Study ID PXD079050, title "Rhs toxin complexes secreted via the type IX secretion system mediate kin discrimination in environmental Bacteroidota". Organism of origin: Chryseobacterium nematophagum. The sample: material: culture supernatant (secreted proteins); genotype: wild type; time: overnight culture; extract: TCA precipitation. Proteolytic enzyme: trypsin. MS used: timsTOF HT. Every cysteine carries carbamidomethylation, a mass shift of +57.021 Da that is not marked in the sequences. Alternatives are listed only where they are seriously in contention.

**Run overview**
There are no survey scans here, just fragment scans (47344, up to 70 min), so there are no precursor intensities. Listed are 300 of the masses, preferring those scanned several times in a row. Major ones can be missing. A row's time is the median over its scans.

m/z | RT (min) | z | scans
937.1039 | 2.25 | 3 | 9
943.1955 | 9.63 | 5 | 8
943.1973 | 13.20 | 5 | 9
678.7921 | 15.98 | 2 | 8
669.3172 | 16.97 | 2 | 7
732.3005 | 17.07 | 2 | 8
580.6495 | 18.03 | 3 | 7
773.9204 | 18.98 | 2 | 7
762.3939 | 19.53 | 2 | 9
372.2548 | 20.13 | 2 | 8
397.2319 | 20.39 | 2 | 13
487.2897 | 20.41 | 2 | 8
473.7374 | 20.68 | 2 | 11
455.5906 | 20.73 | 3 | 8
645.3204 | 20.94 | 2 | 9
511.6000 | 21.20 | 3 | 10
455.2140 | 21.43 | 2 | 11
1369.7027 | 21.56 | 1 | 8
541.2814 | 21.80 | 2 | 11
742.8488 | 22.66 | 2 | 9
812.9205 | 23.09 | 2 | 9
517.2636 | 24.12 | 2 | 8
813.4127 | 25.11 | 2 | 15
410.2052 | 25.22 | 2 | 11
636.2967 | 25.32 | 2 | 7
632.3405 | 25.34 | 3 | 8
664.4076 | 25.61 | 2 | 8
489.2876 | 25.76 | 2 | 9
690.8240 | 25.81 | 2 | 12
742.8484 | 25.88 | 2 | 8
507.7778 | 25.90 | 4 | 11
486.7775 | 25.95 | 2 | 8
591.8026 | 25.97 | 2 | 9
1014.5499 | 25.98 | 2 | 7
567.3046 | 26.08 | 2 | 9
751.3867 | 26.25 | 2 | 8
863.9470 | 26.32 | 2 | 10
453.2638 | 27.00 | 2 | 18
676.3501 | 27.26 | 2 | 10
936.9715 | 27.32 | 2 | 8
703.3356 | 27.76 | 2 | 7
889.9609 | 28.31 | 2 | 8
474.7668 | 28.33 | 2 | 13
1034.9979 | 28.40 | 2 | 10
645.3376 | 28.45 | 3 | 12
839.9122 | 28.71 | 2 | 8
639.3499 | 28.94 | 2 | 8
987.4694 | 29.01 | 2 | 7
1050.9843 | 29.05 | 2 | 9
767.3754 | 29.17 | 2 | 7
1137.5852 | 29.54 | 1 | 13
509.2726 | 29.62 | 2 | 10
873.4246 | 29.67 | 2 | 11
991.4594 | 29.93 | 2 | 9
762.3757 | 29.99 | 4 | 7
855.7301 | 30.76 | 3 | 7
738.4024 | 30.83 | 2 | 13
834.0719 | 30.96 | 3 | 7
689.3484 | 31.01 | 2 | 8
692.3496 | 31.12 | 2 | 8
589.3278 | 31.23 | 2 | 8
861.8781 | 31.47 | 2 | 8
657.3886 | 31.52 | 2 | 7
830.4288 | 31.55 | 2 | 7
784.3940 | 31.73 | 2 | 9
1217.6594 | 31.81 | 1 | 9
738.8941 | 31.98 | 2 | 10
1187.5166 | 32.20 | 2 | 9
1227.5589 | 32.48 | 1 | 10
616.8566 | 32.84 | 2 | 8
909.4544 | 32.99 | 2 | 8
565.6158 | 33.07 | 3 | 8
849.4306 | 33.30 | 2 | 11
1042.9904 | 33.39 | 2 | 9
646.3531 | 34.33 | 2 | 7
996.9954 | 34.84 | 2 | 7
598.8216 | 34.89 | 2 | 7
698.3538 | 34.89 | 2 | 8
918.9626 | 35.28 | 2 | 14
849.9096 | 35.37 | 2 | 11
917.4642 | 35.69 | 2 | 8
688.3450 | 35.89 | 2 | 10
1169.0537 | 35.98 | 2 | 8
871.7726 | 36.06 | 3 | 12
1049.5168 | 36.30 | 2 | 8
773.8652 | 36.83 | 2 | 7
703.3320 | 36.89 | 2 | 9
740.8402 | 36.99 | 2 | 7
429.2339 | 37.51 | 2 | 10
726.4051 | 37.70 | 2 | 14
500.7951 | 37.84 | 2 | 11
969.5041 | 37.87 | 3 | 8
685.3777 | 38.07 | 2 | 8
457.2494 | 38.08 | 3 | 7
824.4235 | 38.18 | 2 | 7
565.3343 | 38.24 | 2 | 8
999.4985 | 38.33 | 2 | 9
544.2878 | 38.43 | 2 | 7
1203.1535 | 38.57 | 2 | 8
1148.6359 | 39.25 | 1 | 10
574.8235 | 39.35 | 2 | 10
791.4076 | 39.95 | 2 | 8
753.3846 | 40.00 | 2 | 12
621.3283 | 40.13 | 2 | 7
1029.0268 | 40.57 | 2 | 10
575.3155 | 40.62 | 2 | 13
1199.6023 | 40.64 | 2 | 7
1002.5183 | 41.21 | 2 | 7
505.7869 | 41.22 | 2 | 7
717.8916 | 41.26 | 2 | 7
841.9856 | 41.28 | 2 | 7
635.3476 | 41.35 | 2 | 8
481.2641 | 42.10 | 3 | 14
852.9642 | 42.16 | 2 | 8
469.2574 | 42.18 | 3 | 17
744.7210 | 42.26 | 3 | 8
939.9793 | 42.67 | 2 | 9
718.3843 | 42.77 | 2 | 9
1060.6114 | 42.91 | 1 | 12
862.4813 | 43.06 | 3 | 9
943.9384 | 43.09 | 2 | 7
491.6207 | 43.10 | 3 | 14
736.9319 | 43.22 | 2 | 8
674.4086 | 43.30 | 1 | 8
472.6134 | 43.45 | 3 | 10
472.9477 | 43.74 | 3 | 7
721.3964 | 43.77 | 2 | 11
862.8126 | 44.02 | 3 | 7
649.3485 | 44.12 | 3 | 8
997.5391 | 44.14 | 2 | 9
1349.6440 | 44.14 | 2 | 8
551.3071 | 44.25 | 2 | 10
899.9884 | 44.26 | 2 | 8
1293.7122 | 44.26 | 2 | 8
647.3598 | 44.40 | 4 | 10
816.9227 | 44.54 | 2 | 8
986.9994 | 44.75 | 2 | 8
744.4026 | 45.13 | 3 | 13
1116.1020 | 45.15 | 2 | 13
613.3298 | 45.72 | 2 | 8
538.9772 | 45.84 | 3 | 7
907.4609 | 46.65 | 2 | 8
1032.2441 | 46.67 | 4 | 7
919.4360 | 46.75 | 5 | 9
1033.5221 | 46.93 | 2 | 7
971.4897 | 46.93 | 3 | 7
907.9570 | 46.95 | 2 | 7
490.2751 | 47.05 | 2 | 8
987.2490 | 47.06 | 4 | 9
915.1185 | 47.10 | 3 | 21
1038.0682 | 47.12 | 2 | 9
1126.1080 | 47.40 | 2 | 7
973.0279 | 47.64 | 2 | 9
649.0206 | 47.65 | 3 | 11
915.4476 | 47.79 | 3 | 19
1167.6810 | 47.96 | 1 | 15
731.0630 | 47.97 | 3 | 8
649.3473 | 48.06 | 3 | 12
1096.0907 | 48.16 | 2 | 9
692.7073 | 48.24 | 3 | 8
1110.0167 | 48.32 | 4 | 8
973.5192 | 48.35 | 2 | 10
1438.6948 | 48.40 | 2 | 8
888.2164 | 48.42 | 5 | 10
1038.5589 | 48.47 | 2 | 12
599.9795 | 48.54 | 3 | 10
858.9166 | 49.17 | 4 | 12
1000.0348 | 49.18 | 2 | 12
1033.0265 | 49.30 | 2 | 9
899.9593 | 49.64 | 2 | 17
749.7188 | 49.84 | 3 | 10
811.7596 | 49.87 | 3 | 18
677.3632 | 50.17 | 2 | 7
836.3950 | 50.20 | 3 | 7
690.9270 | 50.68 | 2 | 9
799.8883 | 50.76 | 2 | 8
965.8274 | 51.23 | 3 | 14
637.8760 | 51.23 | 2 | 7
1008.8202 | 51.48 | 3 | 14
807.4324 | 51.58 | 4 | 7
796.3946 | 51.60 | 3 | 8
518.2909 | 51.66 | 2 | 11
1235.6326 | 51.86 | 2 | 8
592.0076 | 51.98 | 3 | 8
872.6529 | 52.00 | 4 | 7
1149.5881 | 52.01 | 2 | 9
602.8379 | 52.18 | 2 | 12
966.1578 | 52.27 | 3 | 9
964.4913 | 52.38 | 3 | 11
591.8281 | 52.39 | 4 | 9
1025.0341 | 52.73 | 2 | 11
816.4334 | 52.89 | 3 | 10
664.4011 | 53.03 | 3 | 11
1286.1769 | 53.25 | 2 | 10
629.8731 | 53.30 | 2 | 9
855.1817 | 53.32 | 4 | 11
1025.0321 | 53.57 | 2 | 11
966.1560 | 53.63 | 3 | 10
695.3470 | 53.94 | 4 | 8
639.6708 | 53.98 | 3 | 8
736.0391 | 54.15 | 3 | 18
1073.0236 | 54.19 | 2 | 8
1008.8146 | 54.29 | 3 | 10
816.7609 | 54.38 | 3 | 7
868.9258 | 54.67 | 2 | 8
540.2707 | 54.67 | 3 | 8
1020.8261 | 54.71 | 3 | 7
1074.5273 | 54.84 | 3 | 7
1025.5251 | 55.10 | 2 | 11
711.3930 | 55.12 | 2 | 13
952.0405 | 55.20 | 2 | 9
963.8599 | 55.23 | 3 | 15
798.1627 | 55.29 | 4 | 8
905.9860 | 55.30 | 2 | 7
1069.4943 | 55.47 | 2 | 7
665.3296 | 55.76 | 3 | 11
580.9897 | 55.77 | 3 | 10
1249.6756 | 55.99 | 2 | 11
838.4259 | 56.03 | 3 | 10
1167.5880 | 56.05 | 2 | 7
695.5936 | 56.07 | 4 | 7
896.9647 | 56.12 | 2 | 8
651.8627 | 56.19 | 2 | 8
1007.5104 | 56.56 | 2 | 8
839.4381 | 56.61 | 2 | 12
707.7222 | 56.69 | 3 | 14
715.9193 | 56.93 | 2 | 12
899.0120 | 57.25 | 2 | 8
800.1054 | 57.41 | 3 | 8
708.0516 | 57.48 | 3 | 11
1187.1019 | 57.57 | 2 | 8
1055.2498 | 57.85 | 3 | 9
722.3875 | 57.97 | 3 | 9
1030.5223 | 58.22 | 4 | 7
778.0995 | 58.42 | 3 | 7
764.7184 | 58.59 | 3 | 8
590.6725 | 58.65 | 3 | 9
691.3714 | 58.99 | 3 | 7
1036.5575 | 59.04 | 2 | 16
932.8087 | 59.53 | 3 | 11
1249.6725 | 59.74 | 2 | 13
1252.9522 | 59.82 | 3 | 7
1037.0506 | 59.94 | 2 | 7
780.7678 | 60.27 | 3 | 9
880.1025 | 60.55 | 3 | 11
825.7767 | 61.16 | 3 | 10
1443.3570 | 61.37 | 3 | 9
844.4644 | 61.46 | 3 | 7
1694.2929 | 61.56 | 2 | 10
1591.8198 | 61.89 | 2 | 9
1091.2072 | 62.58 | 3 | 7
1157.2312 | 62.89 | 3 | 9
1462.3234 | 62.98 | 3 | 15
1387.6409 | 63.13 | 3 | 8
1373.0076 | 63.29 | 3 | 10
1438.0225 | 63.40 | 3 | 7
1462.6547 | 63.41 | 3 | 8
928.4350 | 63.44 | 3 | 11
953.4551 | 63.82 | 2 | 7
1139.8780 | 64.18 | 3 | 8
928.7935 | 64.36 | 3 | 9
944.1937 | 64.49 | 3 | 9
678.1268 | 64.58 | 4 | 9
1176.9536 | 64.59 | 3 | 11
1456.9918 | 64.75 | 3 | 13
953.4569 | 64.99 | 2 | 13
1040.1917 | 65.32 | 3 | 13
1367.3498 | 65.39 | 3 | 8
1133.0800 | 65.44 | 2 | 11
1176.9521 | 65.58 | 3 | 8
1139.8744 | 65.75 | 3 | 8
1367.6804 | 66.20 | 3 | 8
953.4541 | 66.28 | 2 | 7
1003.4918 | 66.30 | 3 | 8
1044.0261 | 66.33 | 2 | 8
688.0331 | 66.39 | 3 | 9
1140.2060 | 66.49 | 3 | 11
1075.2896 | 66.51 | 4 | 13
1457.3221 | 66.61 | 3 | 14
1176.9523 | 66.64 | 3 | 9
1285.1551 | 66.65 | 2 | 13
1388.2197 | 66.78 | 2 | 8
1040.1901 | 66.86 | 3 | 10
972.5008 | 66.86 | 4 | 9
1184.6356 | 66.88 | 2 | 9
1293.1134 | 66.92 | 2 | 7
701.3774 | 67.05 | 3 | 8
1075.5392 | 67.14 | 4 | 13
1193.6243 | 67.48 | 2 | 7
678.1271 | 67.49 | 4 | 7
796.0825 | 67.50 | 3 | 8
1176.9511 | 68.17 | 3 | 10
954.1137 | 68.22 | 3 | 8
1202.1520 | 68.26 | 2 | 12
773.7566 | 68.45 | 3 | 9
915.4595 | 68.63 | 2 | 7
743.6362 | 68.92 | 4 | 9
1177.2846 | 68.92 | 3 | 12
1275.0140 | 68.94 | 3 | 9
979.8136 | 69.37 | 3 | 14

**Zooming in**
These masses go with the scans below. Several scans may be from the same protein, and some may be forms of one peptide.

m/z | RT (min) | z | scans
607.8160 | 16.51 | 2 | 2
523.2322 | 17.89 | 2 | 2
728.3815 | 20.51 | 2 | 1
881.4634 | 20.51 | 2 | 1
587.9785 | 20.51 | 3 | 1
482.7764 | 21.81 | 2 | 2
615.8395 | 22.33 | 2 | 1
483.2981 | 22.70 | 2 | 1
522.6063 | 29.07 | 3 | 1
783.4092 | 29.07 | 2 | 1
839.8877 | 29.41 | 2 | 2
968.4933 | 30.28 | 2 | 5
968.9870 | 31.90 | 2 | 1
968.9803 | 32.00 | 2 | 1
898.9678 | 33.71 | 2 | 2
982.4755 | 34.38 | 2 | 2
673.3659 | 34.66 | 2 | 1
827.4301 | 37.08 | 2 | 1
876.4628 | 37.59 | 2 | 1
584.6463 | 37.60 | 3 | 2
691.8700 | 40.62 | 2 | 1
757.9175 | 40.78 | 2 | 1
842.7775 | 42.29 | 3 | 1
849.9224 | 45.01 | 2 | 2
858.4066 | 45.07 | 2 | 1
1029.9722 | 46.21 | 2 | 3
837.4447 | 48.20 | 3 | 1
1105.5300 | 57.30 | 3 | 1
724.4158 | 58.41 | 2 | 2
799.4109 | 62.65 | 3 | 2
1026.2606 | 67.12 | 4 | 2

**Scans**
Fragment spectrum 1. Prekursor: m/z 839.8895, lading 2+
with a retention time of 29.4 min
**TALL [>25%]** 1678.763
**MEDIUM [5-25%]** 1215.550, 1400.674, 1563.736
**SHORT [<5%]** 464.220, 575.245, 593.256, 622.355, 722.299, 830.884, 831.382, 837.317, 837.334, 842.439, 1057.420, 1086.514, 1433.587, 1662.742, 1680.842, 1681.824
Interpreted peaks: 622.355 [y5]; 842.439 [y7 +GY]; 1086.514 [y9 +ED]; 1215.550 [y10 +E]; 1400.674 [y12 +GK]; 1563.736 [y13 +Y]; 464.220 [b4]; 593.256 [b5 +E]; 722.299 [b6 +E]; 837.334 [b7 +D]; 1057.420 [b9 +GY]; 1433.587 [b12 +VNY]; 575.245 [b5-H2O]; 830.884 [precursor-H2O 2+]; 831.382 [precursor-NH3 2+]; 1678.763 [precursor]
Top candidate: DYGKEEDGYVNYVK (firm)
Source protein: Glutamate dehydrogenase (D1632_02655, A0A3M7LH66)

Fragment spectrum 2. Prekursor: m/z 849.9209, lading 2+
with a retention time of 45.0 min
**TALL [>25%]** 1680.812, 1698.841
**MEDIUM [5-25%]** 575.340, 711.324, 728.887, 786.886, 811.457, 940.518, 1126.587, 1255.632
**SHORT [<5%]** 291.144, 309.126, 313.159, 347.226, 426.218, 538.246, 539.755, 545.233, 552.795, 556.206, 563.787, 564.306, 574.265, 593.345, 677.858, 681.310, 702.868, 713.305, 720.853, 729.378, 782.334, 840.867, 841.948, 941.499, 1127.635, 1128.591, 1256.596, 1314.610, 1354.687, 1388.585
Interpreted peaks: 347.226 [y3 +SLK]; 575.340 [y5 +VE]; 811.457 [y7 +HV]; 940.518 [y8 +E]; 1126.587 [y9 +W]; 1255.632 [y10 +E]; 1354.687 [y11 +V]; 677.858 [y11 2+]; 711.324 [b12-H2O 2+]; 1698.841 [precursor]
Top candidate: QDTVEWEHVVESLK (firm)
Source protein: NifU family protein (D1631_16100, A0A3M7L5M2)

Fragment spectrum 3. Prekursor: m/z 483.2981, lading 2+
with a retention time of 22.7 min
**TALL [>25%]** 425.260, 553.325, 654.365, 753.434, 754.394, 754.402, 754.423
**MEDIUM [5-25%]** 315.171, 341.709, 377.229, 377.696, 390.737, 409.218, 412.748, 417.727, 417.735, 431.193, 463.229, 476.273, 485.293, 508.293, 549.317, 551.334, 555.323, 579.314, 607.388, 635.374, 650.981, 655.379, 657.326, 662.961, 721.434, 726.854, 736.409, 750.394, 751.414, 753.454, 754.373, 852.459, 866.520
Interpreted peaks: 425.260 [y3 +LHR]; 553.325 [y4 +Q]; 654.365 [y5 +T]; 753.434 [y6 +V]; 377.229 [y6 2+]; 866.520 [y7 +I]; 736.409 [y6-NH3]
Top candidate: VIVTQLHR (firm)
Source protein: DNA-directed RNA polymerase subunit beta (rpoB, A0A3M7L914)

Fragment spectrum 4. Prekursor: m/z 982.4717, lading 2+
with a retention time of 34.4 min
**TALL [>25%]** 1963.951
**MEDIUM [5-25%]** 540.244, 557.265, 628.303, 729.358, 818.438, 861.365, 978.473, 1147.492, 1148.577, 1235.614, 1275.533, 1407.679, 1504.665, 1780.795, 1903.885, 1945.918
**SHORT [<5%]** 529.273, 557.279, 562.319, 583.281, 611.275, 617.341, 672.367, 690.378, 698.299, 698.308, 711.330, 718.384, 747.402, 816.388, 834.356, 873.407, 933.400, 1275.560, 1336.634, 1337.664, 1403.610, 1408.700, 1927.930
Interpreted peaks: 617.341 [y5]; 718.384 [y6 +T]; 978.473 [y8 +EM]; 1148.577 [y10 +GL]; 1235.614 [y11 +S]; 1336.634 [y12 +T]; 1407.679 [y13 +A]; 557.265 [b7]; 628.303 [b8 +A]; 729.358 [b9 +T]; 816.388 [b10 +S]; 873.407 [b11 +G]; 540.244 [b7-NH3]; 611.275 [b8-NH3]; 711.330 [b9-H2O]; 529.273 [a7]; 1963.951 [precursor]
Top candidate: ASNAGGVATSGLEMTQNSIR (good)
Source protein: Glutamate dehydrogenase (D1632_02655, A0A3M7LH66)

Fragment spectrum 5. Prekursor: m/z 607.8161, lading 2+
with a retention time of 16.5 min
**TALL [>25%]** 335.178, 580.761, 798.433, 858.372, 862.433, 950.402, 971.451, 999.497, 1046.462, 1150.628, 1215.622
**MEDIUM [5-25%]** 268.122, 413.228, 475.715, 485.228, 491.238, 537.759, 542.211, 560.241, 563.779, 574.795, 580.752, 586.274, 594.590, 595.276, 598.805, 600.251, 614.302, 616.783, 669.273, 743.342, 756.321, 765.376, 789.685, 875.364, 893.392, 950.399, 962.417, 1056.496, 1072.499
Interpreted peaks: 765.376 [y7]; 862.433 [y8 +P]; 999.497 [y9 +H]; 798.433 [y8-CH4SO]; 491.238 [y9-H2O 2+]; 335.178 [b3-H2O]; 598.805 [precursor-H2O 2+]
Top candidate: SKHPDTM(ox)AAIK (good)
Source protein: ATP synthase subunit alpha (atpA, A0A3M7L6V7)

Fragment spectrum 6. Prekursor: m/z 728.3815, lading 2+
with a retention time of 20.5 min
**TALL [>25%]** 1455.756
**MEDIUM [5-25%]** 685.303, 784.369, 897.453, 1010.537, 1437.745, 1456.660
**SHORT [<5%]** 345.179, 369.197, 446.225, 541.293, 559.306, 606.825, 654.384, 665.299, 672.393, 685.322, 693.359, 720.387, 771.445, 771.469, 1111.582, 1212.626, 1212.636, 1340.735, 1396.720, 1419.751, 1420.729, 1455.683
Interpreted peaks: 369.197 [y3 +HGR]; 685.303 [y6 +SND]; 784.369 [y7 +V]; 897.453 [y8 +I]; 1010.537 [y9 +L]; 1111.582 [y10 +T]; 1212.636 [y11 +T]; 606.825 [y11 2+]; 1340.735 [y12 +K]; 345.179 [b3 +DKT]; 446.225 [b4 +T]; 559.306 [b5 +L]; 672.393 [b6 +I]; 771.469 [b7 +V]; 541.293 [b5-H2O]; 654.384 [b6-H2O]; 1455.756 [precursor]
Top candidate: DKTTLIVSNDHGR (firm)
Source protein: Sulfatase (D1632_07005, A0A3M7LBF3)

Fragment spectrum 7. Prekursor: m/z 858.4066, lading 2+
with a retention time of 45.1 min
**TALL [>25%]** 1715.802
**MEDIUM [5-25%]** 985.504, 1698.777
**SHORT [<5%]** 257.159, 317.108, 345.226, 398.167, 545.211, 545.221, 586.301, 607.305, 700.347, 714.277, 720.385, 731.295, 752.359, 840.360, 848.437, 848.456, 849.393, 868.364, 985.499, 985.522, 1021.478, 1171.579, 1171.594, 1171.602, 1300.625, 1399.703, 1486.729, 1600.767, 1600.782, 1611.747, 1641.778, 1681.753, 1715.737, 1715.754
Interpreted peaks: 345.226 [y3 +AVR]; 607.305 [y5 +MM]; 720.385 [y6 +I]; 848.456 [y7 +Q]; 985.504 [y8 +H]; 1171.594 [y9 +W]; 586.301 [y9 2+]; 1300.625 [y10 +E]; 1399.703 [y11 +V]; 700.347 [y11 2+]; 1486.729 [y12 +S]; 1600.767 [y13 +N]; 317.108 [b3 +DNS]; 545.221 [b5 +VE]; 731.295 [b6 +W]; 868.364 [b7 +H]; 257.159 [y2-NH3]; 398.167 [b4-H2O]; 714.277 [b6-NH3]; 840.360 [a7]; 849.393 [precursor-H2O 2+]; 1715.802 [precursor]
Top candidate: DNSVEWHQIMMAVR (firm)
Source protein: NifU family protein (D1631_16100, A0A3M7L5M2)

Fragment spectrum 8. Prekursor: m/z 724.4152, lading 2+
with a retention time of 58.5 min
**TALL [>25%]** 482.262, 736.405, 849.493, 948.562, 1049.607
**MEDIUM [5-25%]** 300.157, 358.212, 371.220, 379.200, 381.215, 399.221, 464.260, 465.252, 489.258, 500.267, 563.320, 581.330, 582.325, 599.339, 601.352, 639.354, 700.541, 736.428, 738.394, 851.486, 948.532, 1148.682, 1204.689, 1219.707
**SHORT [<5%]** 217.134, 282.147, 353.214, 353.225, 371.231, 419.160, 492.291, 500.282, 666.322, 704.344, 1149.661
Interpreted peaks: 379.200 [y3 +MTK]; 492.291 [y4 +I]; 639.354 [y5 +F]; 736.405 [y6 +P]; 849.493 [y7 +I]; 948.562 [y8 +V]; 1049.607 [y9 +T]; 1148.682 [y10 +V]; 1219.707 [y11 +A]; 300.157 [b3 +EVA]; 399.221 [b4 +V]; 500.267 [b5 +T]; 599.339 [b6 +V]; 601.352 [y11-H2O 2+]; 282.147 [b3-H2O]; 381.215 [b4-H2O]; 482.262 [b5-H2O]; 581.330 [b6-H2O]; 371.231 [a4]; 358.212 [internal IPF]
Top candidate: EVAVTVIPFIMTK (firm)
Source protein: Glutamate dehydrogenase (D1632_02655, A0A3M7LH66)

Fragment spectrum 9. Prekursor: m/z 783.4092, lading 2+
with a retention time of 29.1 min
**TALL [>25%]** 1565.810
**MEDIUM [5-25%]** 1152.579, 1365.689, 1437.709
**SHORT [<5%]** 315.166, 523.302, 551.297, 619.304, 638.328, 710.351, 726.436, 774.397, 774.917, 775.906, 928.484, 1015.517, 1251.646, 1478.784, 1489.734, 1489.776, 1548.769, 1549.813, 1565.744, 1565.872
Interpreted peaks: 726.436 [y5]; 928.484 [y7 +SD]; 1015.517 [y8 +S]; 1152.579 [y9 +H]; 1251.646 [y10 +V]; 1365.689 [y11 +N]; 1478.784 [y12 +I]; 315.166 [b3 +SIN]; 551.297 [b5 +VH]; 638.328 [b6 +S]; 710.351 [b12 2+]; 774.397 [precursor-H2O 2+]; 1565.810 [precursor]
Top candidate: SINVHSSDIFYRK (firm)
Source protein: Uridine phosphorylase (deoD, A0A3M7TEY6)

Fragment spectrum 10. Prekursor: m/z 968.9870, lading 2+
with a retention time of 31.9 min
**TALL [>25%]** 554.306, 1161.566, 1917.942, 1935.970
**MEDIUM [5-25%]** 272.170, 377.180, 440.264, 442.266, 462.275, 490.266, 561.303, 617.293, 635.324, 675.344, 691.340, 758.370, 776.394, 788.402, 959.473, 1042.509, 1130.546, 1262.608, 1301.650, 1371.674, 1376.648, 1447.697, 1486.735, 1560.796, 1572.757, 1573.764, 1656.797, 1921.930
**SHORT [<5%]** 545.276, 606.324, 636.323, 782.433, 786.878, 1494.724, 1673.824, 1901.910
Interpreted peaks: 1161.566 [y9]; 1262.608 [y10 +T]; 1376.648 [y11 +N]; 1447.697 [y12 +A]; 1560.796 [y13 +I]; 377.180 [b3 +VYN]; 490.266 [b4 +I]; 561.303 [b5 +A]; 675.344 [b6 +N]; 776.394 [b7 +T]; 691.340 [y5-NH3]; 1656.797 [y14-H2O]; 758.370 [b7-H2O]; 462.275 [a4]
Top candidate: VYNIANTPQNNQYIQ(deam)R (tentative) / VYNIANTPQNNQ(deam)YIQR (speculative) / VYNIANTPQ(deam)NNQYIQR (speculative) / VYNIANTPQNN(deam)QYIQR (speculative)
The doubt is over which residue is modified.
Source protein: Protein glutaminase domain-containing protein (D1632_12140, A0A3M7L8S4)

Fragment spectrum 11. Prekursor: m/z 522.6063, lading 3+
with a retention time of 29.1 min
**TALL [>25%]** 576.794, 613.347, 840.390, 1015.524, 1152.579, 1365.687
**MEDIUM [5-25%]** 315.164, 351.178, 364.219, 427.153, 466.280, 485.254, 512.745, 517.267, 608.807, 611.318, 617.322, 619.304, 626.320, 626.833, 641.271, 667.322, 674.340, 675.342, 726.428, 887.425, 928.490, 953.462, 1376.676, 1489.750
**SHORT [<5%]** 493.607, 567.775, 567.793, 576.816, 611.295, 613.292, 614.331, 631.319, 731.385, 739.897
Same neutral mass as scan 9, in a different charge state and at about the same time. Recurring here: scan 9's b3, y5, y7, y8, y9 and y11.
Interpreted peaks: 466.280 [y3 +YRK]; 613.347 [y4 +F]; 726.428 [y5 +I]; 928.490 [y7 +SD]; 1015.524 [y8 +S]; 1152.579 [y9 +H]; 576.794 [y9 2+]; 626.320 [y10 2+ +V]; 1365.687 [y11 +N]; 739.897 [y12 2+ +I]; 315.164 [b3 +SIN]; 840.390 [b8]; 953.462 [b9 +I]; 567.793 [y9-H2O 2+]; 617.322 [y10-H2O 2+]; 674.340 [y11-H2O 2+]; 731.385 [y12-NH3 2+]; 351.178 [internal NVH]
Top candidate: SINVHSSDIFYRK (firm)
Source protein: Uridine phosphorylase (deoD, A0A3M7TEY6)

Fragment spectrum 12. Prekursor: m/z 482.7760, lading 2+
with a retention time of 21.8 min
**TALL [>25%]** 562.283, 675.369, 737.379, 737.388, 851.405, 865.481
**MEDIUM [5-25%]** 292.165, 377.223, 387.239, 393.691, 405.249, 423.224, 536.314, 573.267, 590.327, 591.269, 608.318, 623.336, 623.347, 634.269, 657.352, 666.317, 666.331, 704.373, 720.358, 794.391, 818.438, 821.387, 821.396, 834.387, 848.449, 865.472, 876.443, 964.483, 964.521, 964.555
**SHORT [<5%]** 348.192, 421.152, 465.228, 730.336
Interpreted peaks: 423.224 [y3 +FEK]; 536.314 [y4 +L]; 623.336 [y5 +S]; 737.379 [y6 +N]; 865.481 [y7 +K]; 818.438 [b7]; 720.358 [y6-NH3]; 848.449 [y7-NH3]; 348.192 [internal SLF]
Top candidate: VKNSLFEK (firm)
Source protein: Adenylosuccinate synthetase (purA, A0A3M7L9B8)

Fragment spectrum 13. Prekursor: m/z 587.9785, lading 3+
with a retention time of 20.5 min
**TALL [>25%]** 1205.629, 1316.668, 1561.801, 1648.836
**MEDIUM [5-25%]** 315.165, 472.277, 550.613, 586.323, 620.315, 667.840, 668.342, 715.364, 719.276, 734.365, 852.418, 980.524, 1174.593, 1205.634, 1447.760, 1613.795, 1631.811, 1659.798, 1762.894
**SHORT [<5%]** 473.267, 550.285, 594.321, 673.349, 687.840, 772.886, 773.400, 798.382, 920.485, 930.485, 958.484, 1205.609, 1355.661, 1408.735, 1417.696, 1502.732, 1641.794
Interpreted peaks: 472.277 [y4]; 586.323 [y5 +N]; 715.364 [y6 +E]; 852.418 [y7 +H]; 980.524 [y8 +K]; 1205.629 [y10 +PQ]; 667.840 [y11 2+ +E]; 1447.760 [y12 +L]; 1561.801 [y13 +N]; 1648.836 [y14 +S]; 550.285 [y14 3+]; 315.165 [b3 +ISN]; 594.321 [y10-H2O 2+]; 1316.668 [y11-H2O]; 772.886 [y13-NH3 2+]; 1631.811 [y14-NH3]; 620.315 [internal PQKHE]; 734.365 [internal PQKHEN]
Top candidate: ISNLEPQKHENPVEK (firm)
Source protein: NifU family protein (D1631_16100, A0A3M7L5M2)

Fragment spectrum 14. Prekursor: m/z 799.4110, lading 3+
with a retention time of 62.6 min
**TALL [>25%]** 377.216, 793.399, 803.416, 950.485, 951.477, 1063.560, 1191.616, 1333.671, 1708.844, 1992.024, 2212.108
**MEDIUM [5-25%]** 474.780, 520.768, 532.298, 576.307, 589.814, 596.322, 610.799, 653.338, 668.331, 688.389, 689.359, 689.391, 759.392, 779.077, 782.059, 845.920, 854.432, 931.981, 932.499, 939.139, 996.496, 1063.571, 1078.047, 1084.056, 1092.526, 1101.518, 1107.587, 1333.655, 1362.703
Interpreted peaks: 688.389 [y6]; 803.416 [y7 +D]; 950.485 [y8 +F]; 1063.571 [y9 +I]; 596.322 [y10 2+ +Q]; 1992.024 [y17]; 1078.047 [y18 2+ +Y]; 2212.108 [y19 +G]; 1092.526 [b10]; 1333.671 [b12 +LQ]; 1708.844 [b15 +IFD]; 845.920 [b15-H2O 2+]
Top candidate: AIGYESDKDILQIFDLAEEVK (firm)
Source protein: DNA-directed RNA polymerase subunit beta (rpoB, A0A3M7L914)

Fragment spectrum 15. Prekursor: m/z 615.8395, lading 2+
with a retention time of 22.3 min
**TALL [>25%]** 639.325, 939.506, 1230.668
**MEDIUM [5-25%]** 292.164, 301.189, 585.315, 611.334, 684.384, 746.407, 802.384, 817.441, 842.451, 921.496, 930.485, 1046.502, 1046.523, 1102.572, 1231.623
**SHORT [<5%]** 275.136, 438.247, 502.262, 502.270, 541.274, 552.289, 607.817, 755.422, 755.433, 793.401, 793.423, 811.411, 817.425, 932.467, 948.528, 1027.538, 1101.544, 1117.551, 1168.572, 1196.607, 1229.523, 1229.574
Interpreted peaks: 301.189 [y3 +PGK]; 438.247 [y4 +H]; 585.315 [y5 +F]; 684.384 [y6 +V]; 755.422 [y7 +A]; 842.451 [y8 +S]; 939.506 [y9 +P]; 1102.572 [y10 +Y]; 292.164 [b2 +KY]; 793.423 [b7]; 930.485 [b8 +H]; 1027.538 [b9 +P]; 921.496 [y9-H2O]; 275.136 [b2-NH3]; 1230.668 [precursor]; 502.270 [internal PSAVF]; 639.325 [internal PSAVFH]
Top candidate: KYPSAVFHPGK (firm)
Source protein: Glutamate dehydrogenase (D1632_02655, A0A3M7LH66)

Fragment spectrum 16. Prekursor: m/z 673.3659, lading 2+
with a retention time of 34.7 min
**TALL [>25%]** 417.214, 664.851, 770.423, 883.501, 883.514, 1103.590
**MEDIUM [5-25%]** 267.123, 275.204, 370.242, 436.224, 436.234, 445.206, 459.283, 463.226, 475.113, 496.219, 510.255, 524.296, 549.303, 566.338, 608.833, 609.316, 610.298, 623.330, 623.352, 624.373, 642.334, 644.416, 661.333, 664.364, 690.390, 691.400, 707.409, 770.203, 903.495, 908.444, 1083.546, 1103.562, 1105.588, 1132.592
Interpreted peaks: 275.204 [y2 +KK]; 566.338 [y4 +QY]; 623.352 [y5 +G]; 770.423 [y6 +F]; 883.501 [y7 +L]; 1103.590 [y9 +GY]; 608.833 [y10 2+ +I]; 463.226 [b4]; 908.444 [b8]; 549.303 [y4-NH3]; 445.206 [b4-H2O]; 664.364 [precursor-H2O 2+]; 664.851 [precursor-NH3 2+]; 496.219 [internal FGQY]
Top candidate: EIGYLFGQYKK (firm)
Source protein: Glutamate dehydrogenase (D1632_02655, A0A3M7LH66)

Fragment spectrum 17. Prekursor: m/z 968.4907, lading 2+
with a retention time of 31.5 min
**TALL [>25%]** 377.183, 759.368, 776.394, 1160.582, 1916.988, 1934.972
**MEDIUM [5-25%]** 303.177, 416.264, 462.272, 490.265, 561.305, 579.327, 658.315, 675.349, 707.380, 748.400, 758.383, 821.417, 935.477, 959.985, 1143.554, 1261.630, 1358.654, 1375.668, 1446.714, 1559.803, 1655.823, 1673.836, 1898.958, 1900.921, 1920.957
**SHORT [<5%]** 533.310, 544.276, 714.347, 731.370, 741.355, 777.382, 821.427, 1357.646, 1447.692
Interpreted peaks: 303.177 [y2 +QR]; 416.264 [y3 +I]; 579.327 [y4 +Y]; 707.380 [y5 +Q]; 821.427 [y6 +N]; 935.477 [y7 +N]; 1160.582 [y9 +PQ]; 1261.630 [y10 +T]; 1375.668 [y11 +N]; 1446.714 [y12 +A]; 1559.803 [y13 +I]; 1673.836 [y14 +N]; 377.183 [b3 +VYN]; 490.265 [b4 +I]; 561.305 [b5 +A]; 675.349 [b6 +N]; 776.394 [b7 +T]; 1357.646 [b12]; 1143.554 [y9-NH3]; 1358.654 [y11-NH3]; 1655.823 [y14-H2O]; 544.276 [b5-NH3]; 658.315 [b6-NH3]; 758.383 [b7-H2O]; 759.368 [b7-NH3]; 462.272 [a4]; 533.310 [a5]; 748.400 [a7]; 959.985 [precursor-NH3 2+]
Top candidate: VYNIANTPQNNQYIQR (firm)
Source protein: Protein glutaminase domain-containing protein (D1632_12140, A0A3M7L8S4)

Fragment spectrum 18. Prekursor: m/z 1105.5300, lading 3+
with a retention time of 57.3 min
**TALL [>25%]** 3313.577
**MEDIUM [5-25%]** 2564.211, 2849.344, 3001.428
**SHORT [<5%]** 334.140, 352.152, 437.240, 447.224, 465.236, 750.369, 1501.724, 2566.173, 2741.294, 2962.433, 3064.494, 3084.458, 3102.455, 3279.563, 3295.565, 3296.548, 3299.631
Interpreted peaks: none
Top candidate: unidentified
Part of the spectrum fits: YSTLPTSPCGTFTYGQVEDYTINIASSGKR, 3+, precursor 1105.20. Ions: 352.152 [b3]; 465.236 [b4]; 750.369 [b7]; 2564.211 [y23]; 2849.344 [y26]; 2962.433 [y27]

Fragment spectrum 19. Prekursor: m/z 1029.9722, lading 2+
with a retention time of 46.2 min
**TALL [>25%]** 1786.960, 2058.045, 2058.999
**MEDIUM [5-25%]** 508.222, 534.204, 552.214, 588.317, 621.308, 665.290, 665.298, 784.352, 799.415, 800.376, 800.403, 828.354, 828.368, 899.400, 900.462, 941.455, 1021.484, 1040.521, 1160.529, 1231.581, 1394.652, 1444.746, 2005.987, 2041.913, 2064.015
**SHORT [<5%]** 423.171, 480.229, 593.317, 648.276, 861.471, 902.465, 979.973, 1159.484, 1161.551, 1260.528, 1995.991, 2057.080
Interpreted peaks: 588.317 [y5]; 799.415 [y7 +PN]; 900.462 [y8 +T]; 1231.581 [y11 +AEM]; 1394.652 [y12 +Y]; 552.214 [b4]; 665.298 [b5 +I]; 828.354 [b6 +Y]; 899.400 [b7 +A]; 1159.484 [b9 +EM]; 1260.528 [b10 +T]; 534.204 [b4-H2O]; 648.276 [b5-NH3]; 423.171 [internal MYQ]
Top candidate: EMYQIYAEMTPNPNVMK (good)
Source protein: NifU family protein (D1631_16100, A0A3M7L5M2)

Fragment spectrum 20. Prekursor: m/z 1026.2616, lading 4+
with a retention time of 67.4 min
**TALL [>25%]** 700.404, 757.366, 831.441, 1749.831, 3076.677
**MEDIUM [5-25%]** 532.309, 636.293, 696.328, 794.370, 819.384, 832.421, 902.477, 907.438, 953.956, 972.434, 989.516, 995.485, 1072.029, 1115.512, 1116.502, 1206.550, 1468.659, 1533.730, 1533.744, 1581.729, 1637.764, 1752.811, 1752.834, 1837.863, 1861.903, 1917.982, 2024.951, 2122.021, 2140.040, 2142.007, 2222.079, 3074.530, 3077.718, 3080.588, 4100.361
Interpreted peaks: none
Top candidate: none found

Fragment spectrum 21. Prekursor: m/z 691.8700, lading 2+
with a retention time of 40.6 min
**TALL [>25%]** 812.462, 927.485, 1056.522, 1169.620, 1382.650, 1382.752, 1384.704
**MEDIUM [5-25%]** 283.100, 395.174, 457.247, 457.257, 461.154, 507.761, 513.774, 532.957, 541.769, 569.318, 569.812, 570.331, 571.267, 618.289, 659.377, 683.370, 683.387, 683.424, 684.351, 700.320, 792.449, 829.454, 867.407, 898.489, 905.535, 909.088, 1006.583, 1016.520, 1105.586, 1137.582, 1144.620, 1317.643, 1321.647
Interpreted peaks: 457.247 [y4]; 570.331 [y5 +L]; 683.424 [y6 +L]; 812.462 [y7 +E]; 927.485 [y8 +D]; 1056.522 [y9 +E]; 1169.620 [y10 +I]; 571.267 [b5]; 700.320 [b6 +E]
Top candidate: NVIEDELLANPR (firm)
Source protein: NifU family protein (D1631_16100, A0A3M7L5M2)

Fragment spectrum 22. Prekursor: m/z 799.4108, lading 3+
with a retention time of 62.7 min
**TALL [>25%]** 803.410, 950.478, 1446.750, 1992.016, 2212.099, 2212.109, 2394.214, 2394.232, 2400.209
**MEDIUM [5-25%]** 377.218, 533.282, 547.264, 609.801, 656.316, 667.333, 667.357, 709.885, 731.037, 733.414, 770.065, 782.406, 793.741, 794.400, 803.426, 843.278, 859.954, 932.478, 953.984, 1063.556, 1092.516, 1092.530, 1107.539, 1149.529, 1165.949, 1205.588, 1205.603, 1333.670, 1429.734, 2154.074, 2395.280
Same precursor as scan 14 and at about the same time. The peaks in common include scan 14's b10, b12, y7, y8, y9, y17 and y19.
Interpreted peaks: 803.410 [y7]; 950.478 [y8 +F]; 1063.556 [y9 +I]; 1992.016 [y17]; 2212.099 [y19 +GY]; 1092.516 [b10]; 1205.603 [b11 +L]; 1333.670 [b12 +Q]; 667.333 [b12 2+]; 1446.750 [b13 +I]; 932.478 [y8-H2O]; 1429.734 [b13-NH3]; 793.741 [precursor-NH3 3+]
Top candidate: AIGYESDKDILQIFDLAEEVK (good)
Source protein: DNA-directed RNA polymerase subunit beta (rpoB, A0A3M7L914)

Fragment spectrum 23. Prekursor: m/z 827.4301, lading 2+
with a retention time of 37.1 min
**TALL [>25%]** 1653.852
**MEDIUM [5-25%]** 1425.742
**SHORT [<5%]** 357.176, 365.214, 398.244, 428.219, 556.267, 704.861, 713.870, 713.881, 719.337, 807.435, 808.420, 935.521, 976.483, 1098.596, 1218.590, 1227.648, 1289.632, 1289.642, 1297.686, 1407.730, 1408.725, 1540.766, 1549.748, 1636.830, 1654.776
Interpreted peaks: 365.214 [y3 +FAK]; 807.435 [y7]; 935.521 [y8 +K]; 1098.596 [y9 +Y]; 1297.686 [y11 +AQ]; 1425.742 [y12 +Q]; 1540.766 [y13 +D]; 357.176 [b3 +LDQ]; 428.219 [b4 +A]; 556.267 [b5 +Q]; 719.337 [b6 +Y]; 976.483 [b8 +KE]; 1218.590 [b10 +LE]; 1289.642 [b11 +A]; 1407.730 [y12-H2O]; 1408.725 [y12-NH3]; 704.861 [y12-NH3 2+]; 1653.852 [precursor]
Top candidate: LDQAQYKELEAFAK (firm)
Source protein: ATP synthase subunit alpha (atpA, A0A3M7L6V7)

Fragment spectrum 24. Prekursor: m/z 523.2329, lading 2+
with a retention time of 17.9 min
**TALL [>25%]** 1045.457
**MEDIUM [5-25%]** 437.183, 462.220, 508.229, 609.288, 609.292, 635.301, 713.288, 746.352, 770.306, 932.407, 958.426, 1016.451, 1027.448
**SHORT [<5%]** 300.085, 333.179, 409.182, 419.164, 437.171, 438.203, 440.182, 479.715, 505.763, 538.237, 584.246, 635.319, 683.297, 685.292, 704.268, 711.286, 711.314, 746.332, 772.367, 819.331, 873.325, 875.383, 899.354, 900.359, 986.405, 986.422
Interpreted peaks: none
Top candidate: unknown

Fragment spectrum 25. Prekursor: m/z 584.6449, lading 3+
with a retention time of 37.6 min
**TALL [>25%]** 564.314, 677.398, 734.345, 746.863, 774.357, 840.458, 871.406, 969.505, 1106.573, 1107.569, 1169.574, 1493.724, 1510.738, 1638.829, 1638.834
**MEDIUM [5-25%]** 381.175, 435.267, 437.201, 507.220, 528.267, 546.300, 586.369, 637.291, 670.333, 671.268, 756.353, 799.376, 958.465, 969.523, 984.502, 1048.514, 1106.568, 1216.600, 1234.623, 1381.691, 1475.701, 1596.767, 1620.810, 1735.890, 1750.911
Interpreted peaks: 435.267 [y3 +FLR]; 564.314 [y4 +E]; 677.398 [y5 +I]; 840.458 [y6 +Y]; 969.505 [y7 +E]; 1106.568 [y8 +H]; 1234.623 [y9 +Q]; 1381.691 [y10 +F]; 1510.738 [y11 +E]; 1638.829 [y12 +K]; 546.300 [y4-H2O]; 746.863 [y11-H2O 2+]; 1620.810 [y12-H2O]
Top candidate: IKEFQHEYIEFLR (firm)
Source protein: ATP synthase subunit alpha (atpA, A0A3M7L6V7)

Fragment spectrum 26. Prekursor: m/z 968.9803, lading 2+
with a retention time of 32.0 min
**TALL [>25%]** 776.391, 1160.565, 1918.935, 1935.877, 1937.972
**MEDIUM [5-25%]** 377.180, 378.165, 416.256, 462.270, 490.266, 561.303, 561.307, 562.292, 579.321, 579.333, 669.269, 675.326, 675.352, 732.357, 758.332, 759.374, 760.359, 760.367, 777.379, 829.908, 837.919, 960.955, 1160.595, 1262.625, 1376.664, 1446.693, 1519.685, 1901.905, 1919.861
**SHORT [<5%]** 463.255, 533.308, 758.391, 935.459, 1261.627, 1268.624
Compared with scan 17, this peptide measures about 0.98 Da heavier. Recurring here: that scan's b3, b4, b5, b6, b7, y3, y4 and y7. Moved by the same mass: scan 17's y10 to 1262.625, y11 to 1376.664.
Interpreted peaks: 416.256 [y3 +IQR]; 579.321 [y4 +Y]; 935.459 [y7 +NNQ]; 1262.625 [y10 +TPQ(deam)]; 1376.664 [y11 +N]; 837.919 [y14 2+ +NIA]; 377.180 [b3 +VYN]; 490.266 [b4 +I]; 561.303 [b5 +A]; 675.352 [b6 +N]; 776.391 [b7 +T]; 562.292 [y4-NH3]; 758.391 [b7-H2O]; 759.374 [b7-NH3]; 462.270 [a4]; 533.308 [a5]
Top candidate: VYNIANTPQ(deam)NNQYIQR (tentative) / VYNIAN(deam)TPQNNQYIQR (speculative) / VYNIANTPQNNQ(deam)YIQR (speculative) / VYNIANTPQNNQYIQR via the M+1 peak (speculative)
Source protein: Protein glutaminase domain-containing protein (D1632_12140, A0A3M7L8S4), if the peptide is right

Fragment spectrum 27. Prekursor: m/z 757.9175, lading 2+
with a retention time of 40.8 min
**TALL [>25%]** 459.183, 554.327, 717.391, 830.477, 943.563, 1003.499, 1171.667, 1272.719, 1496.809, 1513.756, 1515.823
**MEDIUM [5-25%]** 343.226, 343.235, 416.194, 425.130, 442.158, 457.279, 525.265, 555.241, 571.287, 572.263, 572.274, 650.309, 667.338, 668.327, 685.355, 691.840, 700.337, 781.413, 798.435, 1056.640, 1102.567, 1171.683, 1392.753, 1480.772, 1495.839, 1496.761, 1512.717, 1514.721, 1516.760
Interpreted peaks: none
Top candidate: unknown

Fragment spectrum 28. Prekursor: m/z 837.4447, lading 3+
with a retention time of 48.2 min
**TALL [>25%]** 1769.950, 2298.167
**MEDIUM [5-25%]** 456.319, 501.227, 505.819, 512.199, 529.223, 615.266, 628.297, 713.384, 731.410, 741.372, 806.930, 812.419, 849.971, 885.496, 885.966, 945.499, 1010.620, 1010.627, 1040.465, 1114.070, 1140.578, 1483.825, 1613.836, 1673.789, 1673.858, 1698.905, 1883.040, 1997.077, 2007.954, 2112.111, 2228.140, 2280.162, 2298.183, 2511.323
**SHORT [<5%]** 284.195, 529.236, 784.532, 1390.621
Interpreted peaks: 456.319 [y4]; 784.532 [y7 +SLK]; 1010.627 [y9 +PE]; 505.819 [y9 2+]; 1483.825 [y13]; 1698.905 [y15 +SQ]; 849.971 [y15 2+]; 1769.950 [y16 +A]; 1883.040 [y17 +I]; 1997.077 [y18 +N]; 2112.111 [y19 +D]; 1114.070 [y20 2+ +D]; 2298.167 [y21 +A]; 284.195 [b3 +VIA]; 628.297 [b6 +DDN]; 741.372 [b7 +I]; 812.419 [b8 +A]; 2280.162 [y21-H2O]; 1140.578 [y21-H2O 2+]; 713.384 [a7]
Top candidate: VIADDNIASQMNDLPESLKPIVK (firm)
Source protein: ATP synthase subunit alpha (atpA, A0A3M7L6V7)

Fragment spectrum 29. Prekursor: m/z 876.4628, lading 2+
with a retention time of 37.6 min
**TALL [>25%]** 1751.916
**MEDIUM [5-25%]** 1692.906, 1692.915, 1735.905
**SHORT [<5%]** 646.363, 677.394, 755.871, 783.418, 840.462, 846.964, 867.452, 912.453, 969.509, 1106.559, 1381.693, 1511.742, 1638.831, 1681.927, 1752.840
The same neutral mass as scan 25, at another charge and at about the same time. The peaks in common include scan 25's y5, y6, y7, y8, y10 and y12.
Interpreted peaks: 677.394 [y5]; 840.462 [y6 +Y]; 969.509 [y7 +E]; 1106.559 [y8 +H]; 1381.693 [y10 +FQ]; 755.871 [y11 2+ +E]; 1638.831 [y12 +K]; 646.363 [b5]; 783.418 [b6 +H]; 912.453 [b7 +E]; 867.452 [precursor-H2O 2+]; 1751.916 [precursor]
Top candidate: IKEFQHEYIEFLR (firm)
Source protein: ATP synthase subunit alpha (atpA, A0A3M7L6V7)

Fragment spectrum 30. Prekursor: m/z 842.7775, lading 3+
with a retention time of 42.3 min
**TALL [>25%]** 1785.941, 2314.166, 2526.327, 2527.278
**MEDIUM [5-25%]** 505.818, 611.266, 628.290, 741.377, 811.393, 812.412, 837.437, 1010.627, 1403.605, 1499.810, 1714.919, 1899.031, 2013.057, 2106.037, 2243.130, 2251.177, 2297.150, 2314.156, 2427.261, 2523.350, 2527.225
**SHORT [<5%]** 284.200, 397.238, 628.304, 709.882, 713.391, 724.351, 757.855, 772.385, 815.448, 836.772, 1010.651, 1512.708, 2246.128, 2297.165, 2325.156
Compared with scan 28, this peptide measures about 16.00 Da heavier. Shared peaks include scan 28's b3, b6, b7, b8, y9 and y9 2+. Shifted by that mass: scan 28's y13 to 1499.810, y15 to 1714.919, y16 to 1785.941, y17 to 1899.031, y18 to 2013.057.
Interpreted peaks: 1010.627 [y9]; 505.818 [y9 2+]; 1499.810 [y13]; 1714.919 [y15 +SQ]; 1785.941 [y16 +A]; 1899.031 [y17 +I]; 2013.057 [y18 +N]; 2243.130 [y20 +DD]; 2314.156 [y21 +A]; 2427.261 [y22 +I]; 284.200 [b3 +VIA]; 628.290 [b6 +DDN]; 741.377 [b7 +I]; 812.412 [b8 +A]; 1403.605 [b13]; 2297.150 [y21-NH3]; 611.266 [b6-NH3]; 724.351 [b7-NH3]; 836.772 [precursor-H2O 3+]; 2526.327 [precursor]
Top candidate: VIADDNIASQM(ox)NDLPESLKPIVK (good)
Source protein: ATP synthase subunit alpha (atpA, A0A3M7L6V7)

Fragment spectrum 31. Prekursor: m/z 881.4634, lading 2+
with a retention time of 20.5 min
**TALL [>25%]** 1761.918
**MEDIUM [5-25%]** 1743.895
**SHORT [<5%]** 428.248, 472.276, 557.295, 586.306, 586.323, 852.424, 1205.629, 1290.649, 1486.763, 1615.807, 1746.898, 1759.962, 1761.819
Same neutral mass as scan 13, at another charge and at about the same time. Recurring here: scan 13's y4, y5, y7 and y10.
Interpreted peaks: 472.276 [y4]; 586.323 [y5 +N]; 852.424 [y7 +HE]; 1205.629 [y10 +PQK]; 428.248 [b4]; 557.295 [b5 +E]; 1290.649 [b11]; 1486.763 [b13 +PV]; 1615.807 [b14 +E]; 1761.918 [precursor]
Top candidate: ISNLEPQKHENPVEK (good)
Source protein: NifU family protein (D1631_16100, A0A3M7L5M2)

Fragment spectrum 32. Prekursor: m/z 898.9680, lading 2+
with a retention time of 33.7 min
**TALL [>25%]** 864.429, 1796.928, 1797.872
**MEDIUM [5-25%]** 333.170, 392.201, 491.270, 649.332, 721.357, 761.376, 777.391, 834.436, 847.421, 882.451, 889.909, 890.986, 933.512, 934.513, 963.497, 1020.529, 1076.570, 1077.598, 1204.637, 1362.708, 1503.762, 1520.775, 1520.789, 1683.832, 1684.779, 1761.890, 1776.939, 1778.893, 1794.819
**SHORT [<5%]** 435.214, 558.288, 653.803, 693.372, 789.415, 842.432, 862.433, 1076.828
Interpreted peaks: 392.201 [y3 +MNK]; 491.270 [y4 +V]; 649.332 [y6 +GT]; 777.391 [y7 +Q]; 864.429 [y8 +S]; 963.497 [y9 +V]; 1076.570 [y10 +L]; 1204.637 [y11 +Q]; 1362.708 [y13 +TG]; 1520.775 [y15 +GT]; 1683.832 [y16 +Y]; 842.432 [y16 2+]; 721.357 [b7]; 834.436 [b8 +L]; 933.512 [b9 +V]; 1020.529 [b10 +S]; 1503.762 [y15-NH3]; 1796.928 [precursor]
Top candidate: IYGTTGQLVSQGTVMNK (firm)
Source protein: T9SS C-terminal target domain-containing protein (D1632_17440, A0A3M7L7T5)

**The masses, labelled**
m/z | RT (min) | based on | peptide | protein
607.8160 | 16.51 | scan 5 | SKHPDTM(ox)AAIK | atpA
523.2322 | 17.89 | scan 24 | no label | -
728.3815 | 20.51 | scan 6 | DKTTLIVSNDHGR | Sulfatase (A0A3M7LBF3)
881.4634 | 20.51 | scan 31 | ISNLEPQKHENPVEK | NifU family protein (A0A3M7L5M2)
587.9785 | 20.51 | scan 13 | ISNLEPQKHENPVEK | NifU family protein (A0A3M7L5M2)
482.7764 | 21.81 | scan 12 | VKNSLFEK | purA
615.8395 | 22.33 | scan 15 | KYPSAVFHPGK | Glutamate dehydrogenase (A0A3M7LH66)
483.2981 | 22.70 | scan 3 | VIVTQLHR | rpoB
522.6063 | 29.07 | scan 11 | SINVHSSDIFYRK | deoD
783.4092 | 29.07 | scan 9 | SINVHSSDIFYRK | deoD
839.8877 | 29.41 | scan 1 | DYGKEEDGYVNYVK | Glutamate dehydrogenase (A0A3M7LH66)
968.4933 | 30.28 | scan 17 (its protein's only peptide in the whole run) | VYNIANTPQNNQYIQR | Protein glutaminase domain-containing protein (A0A3M7L8S4) (rests on one peptide)
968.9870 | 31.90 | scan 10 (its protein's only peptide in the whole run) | VYNIANTPQNNQYIQ(deam)R (site uncertain) | Protein glutaminase domain-containing protein (A0A3M7L8S4) (rests on one peptide)
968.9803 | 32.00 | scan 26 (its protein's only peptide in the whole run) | VYNIANTPQ(deam)NNQYIQR (uncertain) | Protein glutaminase domain-containing protein (A0A3M7L8S4), if the peptide is right (rests on one peptide)
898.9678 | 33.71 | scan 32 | IYGTTGQLVSQGTVMNK | T9SS C-terminal target domain-containing protein (A0A3M7L7T5)
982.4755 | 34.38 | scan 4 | ASNAGGVATSGLEMTQNSIR | Glutamate dehydrogenase (A0A3M7LH66)
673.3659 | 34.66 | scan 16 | EIGYLFGQYKK | Glutamate dehydrogenase (A0A3M7LH66)
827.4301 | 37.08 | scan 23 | LDQAQYKELEAFAK | atpA
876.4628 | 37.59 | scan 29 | IKEFQHEYIEFLR | atpA
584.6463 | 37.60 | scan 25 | IKEFQHEYIEFLR | atpA
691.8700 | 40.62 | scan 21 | NVIEDELLANPR | NifU family protein (A0A3M7L5M2)
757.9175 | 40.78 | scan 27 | no label | -
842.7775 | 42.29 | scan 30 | VIADDNIASQM(ox)NDLPESLKPIVK | atpA
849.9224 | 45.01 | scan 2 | QDTVEWEHVVESLK | NifU family protein (A0A3M7L5M2)
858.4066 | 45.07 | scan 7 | DNSVEWHQIMMAVR | NifU family protein (A0A3M7L5M2)
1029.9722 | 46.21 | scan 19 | EMYQIYAEMTPNPNVMK | NifU family protein (A0A3M7L5M2)
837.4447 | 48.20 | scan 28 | VIADDNIASQMNDLPESLKPIVK | atpA
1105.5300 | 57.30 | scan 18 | no label | -
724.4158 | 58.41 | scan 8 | EVAVTVIPFIMTK | Glutamate dehydrogenase (A0A3M7LH66)
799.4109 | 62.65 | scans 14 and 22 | AIGYESDKDILQIFDLAEEVK | rpoB
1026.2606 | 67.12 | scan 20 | no label | -

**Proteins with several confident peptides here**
- Scans 1, 4, 8, 15 and 16: 5 peptides of Glutamate dehydrogenase (D1632_02655, A0A3M7LH66). These scans cover residues 33-45, 178-188, 302-312, 375-394 and 419-432 of its 452 residues.
- Scans 2, 7, 13, 19, 21 and 31: 5 peptides of NifU family protein (D1631_16100, A0A3M7L5M2). These scans cover residues 66-91, 99-115, 166-179 and 192-206 of its 292 residues.
- Scans 3, 14 and 22: 2 peptides of DNA-directed RNA polymerase subunit beta (rpoB, A0A3M7L914). These scans cover residues 145-152 and 210-230 of its 1272 residues.
- Scans 5, 23, 25, 28, 29 and 30: 4 peptides of ATP synthase subunit alpha (atpA, A0A3M7L6V7). These scans cover residues 311-333, 409-422 and 478-501 of its 525 residues.